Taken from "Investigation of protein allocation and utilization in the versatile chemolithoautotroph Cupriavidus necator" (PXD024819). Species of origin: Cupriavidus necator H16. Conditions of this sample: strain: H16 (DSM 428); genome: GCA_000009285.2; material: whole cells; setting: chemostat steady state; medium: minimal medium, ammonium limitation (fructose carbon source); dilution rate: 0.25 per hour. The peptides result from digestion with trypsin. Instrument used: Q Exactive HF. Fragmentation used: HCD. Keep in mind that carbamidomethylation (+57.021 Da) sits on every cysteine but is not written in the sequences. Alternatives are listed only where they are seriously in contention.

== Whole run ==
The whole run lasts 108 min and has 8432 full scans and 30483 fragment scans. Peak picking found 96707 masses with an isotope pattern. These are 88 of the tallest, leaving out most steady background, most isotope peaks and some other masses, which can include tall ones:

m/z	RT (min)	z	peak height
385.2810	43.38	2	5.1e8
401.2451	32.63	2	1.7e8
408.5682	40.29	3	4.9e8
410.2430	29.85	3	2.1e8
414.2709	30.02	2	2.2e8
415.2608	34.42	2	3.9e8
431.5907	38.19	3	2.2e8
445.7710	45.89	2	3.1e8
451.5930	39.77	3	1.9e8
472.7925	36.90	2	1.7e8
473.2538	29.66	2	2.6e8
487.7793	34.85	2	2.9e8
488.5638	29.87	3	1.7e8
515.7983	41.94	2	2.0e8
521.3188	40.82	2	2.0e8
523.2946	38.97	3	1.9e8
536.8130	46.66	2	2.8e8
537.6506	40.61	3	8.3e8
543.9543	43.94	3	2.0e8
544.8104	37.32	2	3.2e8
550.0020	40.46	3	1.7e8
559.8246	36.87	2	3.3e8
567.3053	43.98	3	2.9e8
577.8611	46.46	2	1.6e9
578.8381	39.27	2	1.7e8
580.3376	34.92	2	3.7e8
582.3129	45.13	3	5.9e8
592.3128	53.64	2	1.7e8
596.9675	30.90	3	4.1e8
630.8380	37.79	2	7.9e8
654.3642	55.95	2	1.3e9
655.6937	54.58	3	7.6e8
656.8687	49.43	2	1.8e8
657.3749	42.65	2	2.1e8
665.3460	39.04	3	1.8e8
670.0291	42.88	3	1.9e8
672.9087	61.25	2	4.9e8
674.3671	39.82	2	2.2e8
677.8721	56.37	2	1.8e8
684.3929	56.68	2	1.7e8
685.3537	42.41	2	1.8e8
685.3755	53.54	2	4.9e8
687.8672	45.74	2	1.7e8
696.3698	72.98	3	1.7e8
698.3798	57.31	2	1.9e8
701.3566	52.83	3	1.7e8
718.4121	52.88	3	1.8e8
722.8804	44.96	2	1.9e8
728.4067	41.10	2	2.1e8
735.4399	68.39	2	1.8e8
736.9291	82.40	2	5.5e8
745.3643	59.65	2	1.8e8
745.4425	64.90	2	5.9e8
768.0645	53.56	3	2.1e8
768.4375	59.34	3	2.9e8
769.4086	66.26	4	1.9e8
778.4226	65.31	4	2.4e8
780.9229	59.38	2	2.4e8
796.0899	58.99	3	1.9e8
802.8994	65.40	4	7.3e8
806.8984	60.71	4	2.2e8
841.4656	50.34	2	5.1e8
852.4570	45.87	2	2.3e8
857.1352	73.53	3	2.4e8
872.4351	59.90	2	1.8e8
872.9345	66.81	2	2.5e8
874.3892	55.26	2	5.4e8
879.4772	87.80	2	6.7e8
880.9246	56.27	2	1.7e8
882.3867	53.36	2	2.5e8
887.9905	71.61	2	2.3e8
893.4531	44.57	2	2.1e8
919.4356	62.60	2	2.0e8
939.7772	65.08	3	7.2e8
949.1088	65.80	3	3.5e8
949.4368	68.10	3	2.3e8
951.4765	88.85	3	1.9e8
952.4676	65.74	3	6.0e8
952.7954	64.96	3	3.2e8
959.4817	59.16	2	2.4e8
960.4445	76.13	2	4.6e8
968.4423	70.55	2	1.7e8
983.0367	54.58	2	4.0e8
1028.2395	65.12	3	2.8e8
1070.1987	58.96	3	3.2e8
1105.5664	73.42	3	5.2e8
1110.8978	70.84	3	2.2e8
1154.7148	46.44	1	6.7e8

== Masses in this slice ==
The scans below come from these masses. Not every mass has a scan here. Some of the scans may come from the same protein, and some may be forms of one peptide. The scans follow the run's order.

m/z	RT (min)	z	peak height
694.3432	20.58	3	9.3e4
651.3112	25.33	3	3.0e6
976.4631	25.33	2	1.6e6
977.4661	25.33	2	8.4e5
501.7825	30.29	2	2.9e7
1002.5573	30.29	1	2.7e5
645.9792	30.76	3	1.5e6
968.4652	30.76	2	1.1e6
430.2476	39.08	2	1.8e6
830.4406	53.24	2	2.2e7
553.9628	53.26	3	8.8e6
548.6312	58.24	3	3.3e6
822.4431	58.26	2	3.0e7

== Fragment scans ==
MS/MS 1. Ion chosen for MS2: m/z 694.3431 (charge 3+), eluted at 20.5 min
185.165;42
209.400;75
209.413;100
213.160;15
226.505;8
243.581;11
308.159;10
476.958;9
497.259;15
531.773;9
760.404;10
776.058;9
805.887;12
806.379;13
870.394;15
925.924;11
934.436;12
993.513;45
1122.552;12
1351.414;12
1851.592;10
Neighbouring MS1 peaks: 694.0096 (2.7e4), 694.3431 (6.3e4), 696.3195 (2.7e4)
Fragment assignments: y9 993.513; y9++ 497.259; y10 1122.552; y15++ 805.887; y16++ 870.394; y17++ 934.436; b2 213.160; y17-NH3++ 925.924; a2 185.165
Best hit: IVQEGNM[Oxidation]AVEPSQSGYARK as its M+1 isotope
Match probability: 0.90

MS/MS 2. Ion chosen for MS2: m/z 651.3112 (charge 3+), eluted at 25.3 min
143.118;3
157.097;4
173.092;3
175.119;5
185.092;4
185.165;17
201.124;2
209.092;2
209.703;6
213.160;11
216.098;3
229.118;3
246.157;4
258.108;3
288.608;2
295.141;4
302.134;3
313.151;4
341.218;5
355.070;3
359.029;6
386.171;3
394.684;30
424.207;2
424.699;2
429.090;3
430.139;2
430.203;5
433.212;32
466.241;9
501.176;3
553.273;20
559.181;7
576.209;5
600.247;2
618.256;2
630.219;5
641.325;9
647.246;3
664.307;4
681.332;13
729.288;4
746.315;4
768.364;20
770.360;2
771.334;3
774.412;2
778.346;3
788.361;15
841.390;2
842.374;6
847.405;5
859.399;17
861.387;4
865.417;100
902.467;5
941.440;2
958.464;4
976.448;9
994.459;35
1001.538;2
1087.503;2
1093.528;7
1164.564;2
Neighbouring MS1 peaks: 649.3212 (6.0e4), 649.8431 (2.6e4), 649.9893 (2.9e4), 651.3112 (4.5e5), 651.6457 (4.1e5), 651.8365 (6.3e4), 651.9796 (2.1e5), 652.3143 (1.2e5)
Fragment assignments: y1 175.119; y2 246.157; y4 466.241; y5 553.273; y6 681.332; y7 768.364; y8 865.417; y8++ 433.212; y9 994.459; y10 1093.528; y11 1164.564; b2 213.160; b3 341.218; b6 641.325; b7 788.361; b8 859.399; b9 958.464; b10 1087.503; y6-NH3 664.307; y8-H2O 847.405; y8-H2O++ 424.207; y8-NH3++ 424.699; y9-H2O 976.448; y16-H2O++ 861.387; b7-NH3 771.334; b8-H2O 841.390; b8-NH3 842.374; b9-NH3 941.440; a2 185.165; internal-PS-CO 157.097; internal-PS 185.092; internal-VE-CO 201.124; internal-SQ 216.098; internal-VE 229.118; internal-QE 258.108; internal-PSQ-H2O 295.141; internal-PSQ 313.151
Best hit: IVQEGNM[Oxidation]AVEPSQSGYAR
Match probability: 0.99
Probably co-isolated: TAEVGATVAAAGER [z=2] - b2 173.092; b3 302.134; y8 774.412; y10 902.467; y11 1001.538

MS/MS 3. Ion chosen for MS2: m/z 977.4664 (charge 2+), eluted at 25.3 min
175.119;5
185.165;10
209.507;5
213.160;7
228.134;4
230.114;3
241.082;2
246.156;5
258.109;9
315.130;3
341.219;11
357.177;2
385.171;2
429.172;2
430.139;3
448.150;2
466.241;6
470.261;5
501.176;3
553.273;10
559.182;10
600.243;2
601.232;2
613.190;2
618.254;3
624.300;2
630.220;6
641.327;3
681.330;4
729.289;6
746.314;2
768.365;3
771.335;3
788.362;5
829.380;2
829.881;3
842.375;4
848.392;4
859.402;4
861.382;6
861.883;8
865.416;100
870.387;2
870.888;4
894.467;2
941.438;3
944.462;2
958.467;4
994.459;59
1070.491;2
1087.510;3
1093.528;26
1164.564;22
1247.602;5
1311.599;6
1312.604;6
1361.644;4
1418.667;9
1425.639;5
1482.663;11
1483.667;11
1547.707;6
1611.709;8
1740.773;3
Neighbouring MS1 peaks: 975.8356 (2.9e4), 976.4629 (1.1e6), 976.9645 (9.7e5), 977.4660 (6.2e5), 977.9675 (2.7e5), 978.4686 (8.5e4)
Fragment assignments: y1 175.119; y2 246.156; y4 466.241; y5 553.273; y6 681.330; y7 768.365; y8 865.416; y9 994.459; y10 1093.528; y11 1164.564; y12 1311.599; y13 1425.639; y14 1482.663; y15 1611.709; y16++ 870.387; b2 213.160; b3 341.219; b4 470.261; b6 641.327; b7 788.362; b8 859.402; b9 958.467; b10 1087.510; y8-NH3 848.392; y12-CH4SO 1247.602; y13-CH4SO 1361.644; y14-CH4SO 1418.667; y15-CH4SO 1547.707; y16-H2O++ 861.382; b6-NH3 624.300; b7-NH3 771.335; b8-NH3 842.375; b9-CH4SO 894.467; b9-NH3 941.438; b10-NH3 1070.491; a2 185.165; precursor-CH4SO++ 944.462; internal-VQ 228.134; internal-QE-CO 230.114; internal-QE 258.109; internal-QEG 315.130; internal-VQE 357.177; internal-QEGN 429.172; internal-EGNM[Oxidation] 448.150; y16-H2O++ 13C 861.883; y16++ 13C 870.888; y12 13C 1312.604; y14 13C 1483.667
Best hit: IVQEGNM[Oxidation]AVEPSQSGYAR as its M+2 isotope
Match probability: 0.99

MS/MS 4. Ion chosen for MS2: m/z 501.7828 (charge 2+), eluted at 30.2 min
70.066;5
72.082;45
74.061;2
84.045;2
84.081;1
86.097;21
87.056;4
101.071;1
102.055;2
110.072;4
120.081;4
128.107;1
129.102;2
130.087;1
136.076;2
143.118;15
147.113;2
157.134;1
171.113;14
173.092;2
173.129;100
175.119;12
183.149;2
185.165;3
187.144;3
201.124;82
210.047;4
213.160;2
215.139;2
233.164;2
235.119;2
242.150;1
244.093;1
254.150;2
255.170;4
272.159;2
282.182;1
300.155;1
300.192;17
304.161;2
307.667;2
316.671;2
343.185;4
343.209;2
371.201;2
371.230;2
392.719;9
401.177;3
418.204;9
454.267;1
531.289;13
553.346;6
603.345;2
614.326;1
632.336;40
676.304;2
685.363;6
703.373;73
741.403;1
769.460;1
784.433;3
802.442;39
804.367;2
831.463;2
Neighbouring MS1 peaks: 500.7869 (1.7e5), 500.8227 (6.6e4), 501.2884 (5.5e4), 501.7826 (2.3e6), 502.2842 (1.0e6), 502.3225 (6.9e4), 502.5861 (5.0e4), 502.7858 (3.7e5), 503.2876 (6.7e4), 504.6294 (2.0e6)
Fragment assignments: y1 175.119; y2 304.161; y3 418.204; y4 531.289; y5 632.336; y5++ 316.671; y6 703.373; y7 802.442; b2 201.124; b3 300.192; b4 371.230; y3-NH3 401.177; y5-H2O 614.326; y5-H2O++ 307.667; y6-H2O 685.363; y6-H2O++ 343.185; y7-H2O 784.433; y7-H2O++ 392.719; b3-H2O 282.182; b5-H2O 454.267; a2 173.129; internal-VA-CO 143.118; internal-VA 171.113; internal-AT 173.092; internal-LV-CO 185.165; internal-TI-CO 187.144; internal-LV 213.160; internal-TI 215.139; internal-NE 244.093; internal-VAT-H2O 254.150; internal-VAT 272.159; Imm-V 72.082; Imm-T 74.061; Imm-E-H2O 84.045; Imm-L/I 86.097; Imm-N 87.056; Imm-E 102.055
Best hit: SLVATINER
Match probability: 0.99

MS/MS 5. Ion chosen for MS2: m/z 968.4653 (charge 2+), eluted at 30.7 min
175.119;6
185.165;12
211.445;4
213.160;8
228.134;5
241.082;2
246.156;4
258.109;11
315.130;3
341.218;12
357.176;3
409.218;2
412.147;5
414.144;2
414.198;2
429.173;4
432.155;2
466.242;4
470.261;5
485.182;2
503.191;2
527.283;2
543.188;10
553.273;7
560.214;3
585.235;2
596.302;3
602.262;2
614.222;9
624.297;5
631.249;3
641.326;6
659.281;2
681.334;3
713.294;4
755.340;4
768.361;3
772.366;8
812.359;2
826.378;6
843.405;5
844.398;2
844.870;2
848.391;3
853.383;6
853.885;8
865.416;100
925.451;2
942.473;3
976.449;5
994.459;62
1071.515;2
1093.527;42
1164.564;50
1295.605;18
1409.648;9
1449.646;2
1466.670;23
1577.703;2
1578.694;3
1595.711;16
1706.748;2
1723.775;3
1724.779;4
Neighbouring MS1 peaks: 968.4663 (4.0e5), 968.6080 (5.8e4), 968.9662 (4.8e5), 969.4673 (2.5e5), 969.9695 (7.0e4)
Against scan 2, the neutral mass is about 16.00 Da lighter. Recurring here: scan 2's y4, y5, y6, y7, y8, y9, y10 and y11. Moved by the same mass: that scan's b7 to 772.366, b8 to 843.405, b9 to 942.473, b10 to 1071.515.
Fragment assignments: y1 175.119; y2 246.156; y3 409.218; y4 466.242; y5 553.273; y6 681.334; y7 768.361; y8 865.416; y9 994.459; y10 1093.527; y11 1164.564; y12 1295.605; y13 1409.648; y14 1466.670; y15 1595.711; y16 1723.775; b2 213.160; b3 341.218; b4 470.261; b5 527.283; b6 641.326; b7 772.366; b8 843.405; b9 942.473; b10 1071.515; y8-NH3 848.391; y9-H2O 976.449; y14-NH3 1449.646; y15-H2O 1577.703; y15-NH3 1578.694; y16-NH3 1706.748; y16-H2O++ 853.383; b6-NH3 624.297; b7-NH3 755.340; b8-NH3 826.378; b9-NH3 925.451; a2 185.165; internal-VQ 228.134; internal-QE 258.109; internal-QEG 315.130; internal-VQE 357.176; internal-VQEG 414.198; internal-QEGN 429.173; internal-EGNM 432.155; y16-H2O++ 13C 853.885; y16 13C 1724.779
Best hit: IVQEGNMAVEPSQSGYAR
Match probability: 0.99

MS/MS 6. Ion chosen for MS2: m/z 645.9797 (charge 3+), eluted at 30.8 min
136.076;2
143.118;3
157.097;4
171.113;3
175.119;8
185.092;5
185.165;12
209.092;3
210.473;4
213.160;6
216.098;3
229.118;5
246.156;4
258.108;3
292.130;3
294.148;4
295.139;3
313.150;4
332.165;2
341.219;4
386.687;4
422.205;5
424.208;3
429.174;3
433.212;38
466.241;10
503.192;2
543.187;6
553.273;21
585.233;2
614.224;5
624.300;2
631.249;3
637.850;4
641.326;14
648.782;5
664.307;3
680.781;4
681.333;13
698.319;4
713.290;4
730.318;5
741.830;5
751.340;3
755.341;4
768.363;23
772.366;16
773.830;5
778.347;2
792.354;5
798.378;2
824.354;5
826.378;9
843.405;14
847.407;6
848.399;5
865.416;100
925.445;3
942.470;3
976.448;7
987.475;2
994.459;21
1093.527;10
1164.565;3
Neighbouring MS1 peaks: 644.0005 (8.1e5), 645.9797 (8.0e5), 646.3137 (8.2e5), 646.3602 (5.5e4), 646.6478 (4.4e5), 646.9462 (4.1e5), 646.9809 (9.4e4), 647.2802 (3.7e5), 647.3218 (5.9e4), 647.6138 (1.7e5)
Same neutral mass as scan 5, in a different charge state and at about the same time. Recurring here: that scan's y4, y5, y6, y7, y8, y9, y10 and y11.
Fragment assignments: y1 175.119; y2 246.156; y4 466.241; y5 553.273; y6 681.333; y7 768.363; y8 865.416; y8++ 433.212; y9 994.459; y10 1093.527; y11 1164.565; b2 213.160; b3 341.219; b6 641.326; b7 772.366; b8 843.405; b9 942.470; y6-NH3 664.307; y6-H2O++ 332.165; y7-NH3 751.340; y8-H2O 847.407; y8-H2O++ 424.208; y9-H2O 976.448; b6-NH3 624.300; b7-NH3 755.341; b8-NH3 826.378; b9-NH3 925.445; a2 185.165; internal-AV-CO 143.118; internal-PS-CO 157.097; internal-AV 171.113; internal-PS 185.092; internal-SQ 216.098; internal-VE 229.118; internal-QE 258.108; internal-GYA 292.130; internal-PSQ-H2O 295.139; internal-PSQ 313.150; internal-QEGN 429.174; Imm-Y 136.076
Best hit: IVQEGNMAVEPSQSGYAR
Match probability: 0.99

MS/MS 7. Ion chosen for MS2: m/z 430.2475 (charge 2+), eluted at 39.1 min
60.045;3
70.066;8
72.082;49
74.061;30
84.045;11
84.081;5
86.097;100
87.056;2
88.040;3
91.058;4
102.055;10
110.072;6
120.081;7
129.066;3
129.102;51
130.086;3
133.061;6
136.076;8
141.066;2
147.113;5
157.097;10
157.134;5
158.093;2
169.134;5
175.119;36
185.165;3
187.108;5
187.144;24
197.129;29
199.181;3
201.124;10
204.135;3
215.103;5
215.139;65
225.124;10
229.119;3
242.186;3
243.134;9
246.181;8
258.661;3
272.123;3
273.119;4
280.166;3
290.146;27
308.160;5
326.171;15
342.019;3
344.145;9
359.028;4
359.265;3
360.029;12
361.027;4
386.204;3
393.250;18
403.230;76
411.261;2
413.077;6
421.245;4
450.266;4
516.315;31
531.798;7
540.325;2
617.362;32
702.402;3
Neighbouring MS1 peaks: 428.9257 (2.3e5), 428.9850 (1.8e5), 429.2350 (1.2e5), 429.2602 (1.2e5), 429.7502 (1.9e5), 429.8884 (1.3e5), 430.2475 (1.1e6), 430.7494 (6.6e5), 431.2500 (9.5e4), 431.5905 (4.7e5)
Fragment assignments: y1 175.119; y2 290.146; y3 403.230; y4 516.315; y4++ 258.661; y5 617.362; b2 243.134; y1-NH3 158.093; y2-NH3 273.119; y3-NH3 386.204; b2-H2O 225.124; b3-H2O 326.171; a1 102.055; a2 215.139; precursor-H2O++ 421.245; internal-LD-CO 201.124; internal-LD 229.119; Imm-T 74.061; Imm-E-H2O 84.045; Imm-L/I 86.097; Imm-D 88.040
Best hit: ELTLLDR
Match probability: 0.90

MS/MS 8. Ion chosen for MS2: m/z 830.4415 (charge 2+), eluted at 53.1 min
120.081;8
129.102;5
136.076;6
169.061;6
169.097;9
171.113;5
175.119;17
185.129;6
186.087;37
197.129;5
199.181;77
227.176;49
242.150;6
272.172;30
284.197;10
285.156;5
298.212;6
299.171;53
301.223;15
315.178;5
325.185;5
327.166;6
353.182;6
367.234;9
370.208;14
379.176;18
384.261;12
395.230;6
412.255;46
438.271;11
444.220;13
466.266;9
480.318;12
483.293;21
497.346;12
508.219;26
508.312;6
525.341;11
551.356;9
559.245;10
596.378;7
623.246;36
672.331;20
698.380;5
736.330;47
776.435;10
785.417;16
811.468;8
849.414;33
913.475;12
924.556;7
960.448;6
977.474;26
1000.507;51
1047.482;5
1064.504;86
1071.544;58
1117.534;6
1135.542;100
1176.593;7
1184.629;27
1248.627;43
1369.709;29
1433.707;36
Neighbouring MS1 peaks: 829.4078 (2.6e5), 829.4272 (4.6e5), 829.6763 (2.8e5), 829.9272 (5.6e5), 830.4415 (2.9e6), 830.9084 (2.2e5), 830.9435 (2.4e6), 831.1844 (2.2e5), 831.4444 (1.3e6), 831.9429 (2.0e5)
Fragment assignments: y1 175.119; y3 379.176; y4 508.219; y5 623.246; y6 736.330; y7 849.414; y8 977.474; y9 1064.504; y10 1135.542; y11 1248.627; y13 1433.707; b2 227.176; b3 284.197; b4 412.255; b5 525.341; b6 596.378; b8 811.468; b9 924.556; y3-CH4SO 315.178; y4-CH4SO 444.220; y5-CH4SO 559.245; y6-CH4SO 672.331; y7-CH4SO 785.417; y8-CH4SO 913.475; y8-NH3 960.448; y9-CH4SO 1000.507; y9-NH3 1047.482; y10-CH4SO 1071.544; y10-H2O 1117.534; y11-CH4SO 1184.629; y13-CH4SO 1369.709; b4-NH3 395.230; b5-NH3 508.312; a2 199.181; a4 384.261; a5 497.346; internal-IG 171.113; internal-LA 185.129; internal-GQ 186.087; internal-QL 242.150; internal-IGQ 299.171; internal-GQLA 370.208
Best hit: LIGQLASQILDEGM[Oxidation]R
Match probability: 0.99

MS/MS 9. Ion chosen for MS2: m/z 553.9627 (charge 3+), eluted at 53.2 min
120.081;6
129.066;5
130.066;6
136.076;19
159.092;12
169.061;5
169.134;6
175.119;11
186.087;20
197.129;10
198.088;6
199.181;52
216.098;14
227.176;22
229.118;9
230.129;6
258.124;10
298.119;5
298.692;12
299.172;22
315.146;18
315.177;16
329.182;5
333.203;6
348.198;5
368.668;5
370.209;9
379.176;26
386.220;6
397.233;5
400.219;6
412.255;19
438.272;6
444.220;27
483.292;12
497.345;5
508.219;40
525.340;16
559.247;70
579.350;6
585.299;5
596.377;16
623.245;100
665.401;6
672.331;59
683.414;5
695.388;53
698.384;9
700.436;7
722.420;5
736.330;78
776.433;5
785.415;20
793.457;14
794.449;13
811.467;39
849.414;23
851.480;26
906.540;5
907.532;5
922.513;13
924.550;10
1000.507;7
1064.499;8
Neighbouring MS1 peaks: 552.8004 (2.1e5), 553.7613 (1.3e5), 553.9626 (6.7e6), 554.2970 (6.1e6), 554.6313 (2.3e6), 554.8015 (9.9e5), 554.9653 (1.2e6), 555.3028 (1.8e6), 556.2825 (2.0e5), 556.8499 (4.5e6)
The same neutral mass as scan 8, at another charge and at about the same time. The peaks in common include scan 8's b9, y1, y3, y4, y5, y6, y7 and y9.
Fragment assignments: y1 175.119; y3 379.176; y4 508.219; y5 623.245; y6 736.330; y6++ 368.668; y7 849.414; y9 1064.499; b2 227.176; b4 412.255; b5 525.340; b6 596.377; b7 683.414; b8 811.467; b9 924.550; y3-CH4SO 315.177; y4-CH4SO 444.220; y5-CH4SO 559.247; y6-CH4SO 672.331; y7-CH4SO 785.415; y9-CH4SO 1000.507; b6-NH3 579.350; b7-H2O 665.401; b8-H2O 793.457; b9-H2O 906.540; b9-NH3 907.532; a2 199.181; a5 497.345; internal-GQ 186.087; internal-SQ-H2O 198.088; internal-SQ 216.098; internal-LD 229.118; internal-IGQ 299.172; internal-SQI 329.182; internal-GQLA 370.209; internal-QLAS 400.219
Best hit: LIGQLASQILDEGM[Oxidation]R
Match probability: 0.99

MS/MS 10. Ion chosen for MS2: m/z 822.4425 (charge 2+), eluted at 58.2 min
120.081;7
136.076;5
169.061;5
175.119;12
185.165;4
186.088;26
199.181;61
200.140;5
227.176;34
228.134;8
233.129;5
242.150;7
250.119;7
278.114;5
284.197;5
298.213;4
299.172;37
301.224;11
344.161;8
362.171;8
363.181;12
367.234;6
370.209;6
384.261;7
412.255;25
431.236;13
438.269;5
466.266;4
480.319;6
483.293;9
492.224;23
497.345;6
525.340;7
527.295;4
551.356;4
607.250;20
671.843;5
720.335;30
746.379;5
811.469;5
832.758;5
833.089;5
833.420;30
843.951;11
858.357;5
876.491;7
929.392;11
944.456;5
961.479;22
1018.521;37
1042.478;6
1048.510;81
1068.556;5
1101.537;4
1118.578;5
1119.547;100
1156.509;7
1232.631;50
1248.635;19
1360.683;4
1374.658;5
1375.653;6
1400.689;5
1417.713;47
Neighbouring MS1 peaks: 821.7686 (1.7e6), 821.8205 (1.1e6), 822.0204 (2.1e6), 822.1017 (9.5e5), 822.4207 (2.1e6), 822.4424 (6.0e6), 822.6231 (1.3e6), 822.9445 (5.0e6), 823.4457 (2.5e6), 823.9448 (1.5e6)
Relative to scan 9, the neutral mass is about 16.00 Da lighter. Shared peaks include scan 9's b2, b4, b5, b8 and y1. Shifted by that mass: scan 9's y3 to 363.181, y4 to 492.224, y5 to 607.250, y6 to 720.335, y7 to 833.420.
Fragment assignments: y1 175.119; y3 363.181; y4 492.224; y5 607.250; y6 720.335; y7 833.420; y8 961.479; y9 1048.510; y10 1119.547; y11 1232.631; y12 1360.683; y13 1417.713; b2 227.176; b3 284.197; b4 412.255; b5 525.340; b8 811.469; y8-NH3 944.456; y10-H2O 1101.537; y12-H2O++ 671.843; y13-NH3 1400.689; a2 199.181; a4 384.261; a5 497.345; internal-GQ 186.088; internal-QL 242.150; internal-IGQ 299.172; internal-GQLA 370.209
Best hit: LIGQLASQILDEGMR
Match probability: 0.99

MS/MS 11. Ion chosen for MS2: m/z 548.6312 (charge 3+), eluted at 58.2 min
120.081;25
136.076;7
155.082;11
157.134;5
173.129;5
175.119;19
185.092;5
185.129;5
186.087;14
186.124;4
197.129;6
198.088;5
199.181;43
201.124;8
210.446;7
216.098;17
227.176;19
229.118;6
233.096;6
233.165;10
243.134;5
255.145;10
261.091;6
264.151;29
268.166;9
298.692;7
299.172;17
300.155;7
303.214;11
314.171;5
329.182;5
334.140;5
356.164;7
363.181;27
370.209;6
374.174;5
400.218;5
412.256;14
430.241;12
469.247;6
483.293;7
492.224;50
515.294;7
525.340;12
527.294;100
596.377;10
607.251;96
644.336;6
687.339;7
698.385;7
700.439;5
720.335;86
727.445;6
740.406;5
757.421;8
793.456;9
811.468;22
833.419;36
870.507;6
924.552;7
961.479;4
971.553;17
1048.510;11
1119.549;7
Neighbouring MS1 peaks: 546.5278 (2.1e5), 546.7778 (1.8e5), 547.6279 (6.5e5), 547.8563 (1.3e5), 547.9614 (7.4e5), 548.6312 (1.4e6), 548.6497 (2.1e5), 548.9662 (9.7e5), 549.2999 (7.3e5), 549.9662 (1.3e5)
Same neutral mass as scan 10, at another charge and at about the same time. Recurring here: scan 10's y3, y4, y5, y6, y7, y8, y9 and y10.
Fragment assignments: y1 175.119; y3 363.181; y4 492.224; y5 607.251; y6 720.335; y7 833.419; y8 961.479; y9 1048.510; y10 1119.549; b2 227.176; b4 412.256; b5 525.340; b6 596.377; b8 811.468; b9 924.552; b8-H2O 793.456; a2 199.181; internal-LA-CO 157.134; internal-LA 185.129; internal-GQ 186.087; internal-SQ-H2O 198.088; internal-LD-CO 201.124; internal-SQ 216.098; internal-LD 229.118; internal-IGQ 299.172; internal-SQI 329.182; internal-GQLA 370.209; internal-QLAS 400.218
Best hit: LIGQLASQILDEGMR
Match probability: 0.99

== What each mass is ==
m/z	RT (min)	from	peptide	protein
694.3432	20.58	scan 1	IVQEGNM[Oxidation]AVEPSQSGYARK as its M+1 isotope	tssC
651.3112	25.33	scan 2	IVQEGNM[Oxidation]AVEPSQSGYAR	tssC
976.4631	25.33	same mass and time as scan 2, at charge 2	IVQEGNM[Oxidation]AVEPSQSGYAR	tssC
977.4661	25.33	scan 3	IVQEGNM[Oxidation]AVEPSQSGYAR as its M+2 isotope	tssC
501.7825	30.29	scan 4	SLVATINER	tssC
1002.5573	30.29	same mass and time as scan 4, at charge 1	SLVATINER	tssC
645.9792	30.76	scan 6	IVQEGNMAVEPSQSGYAR	tssC
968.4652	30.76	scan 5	IVQEGNMAVEPSQSGYAR	tssC
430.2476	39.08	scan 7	ELTLLDR	tssC
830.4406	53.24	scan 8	LIGQLASQILDEGM[Oxidation]R	tssC
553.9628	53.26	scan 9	LIGQLASQILDEGM[Oxidation]R	tssC
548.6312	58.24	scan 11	LIGQLASQILDEGMR	tssC
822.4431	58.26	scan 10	LIGQLASQILDEGMR	tssC

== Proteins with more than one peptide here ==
- Scans 1, 2, 3, 4, 5, 6, 7, 8, 9, 10 and 11: 5 peptides of Type VI secretion system contractile sheath large subunit (tssC, Q0JYF9). These scans cover residues 25-65 and 71-79 of its 503 residues.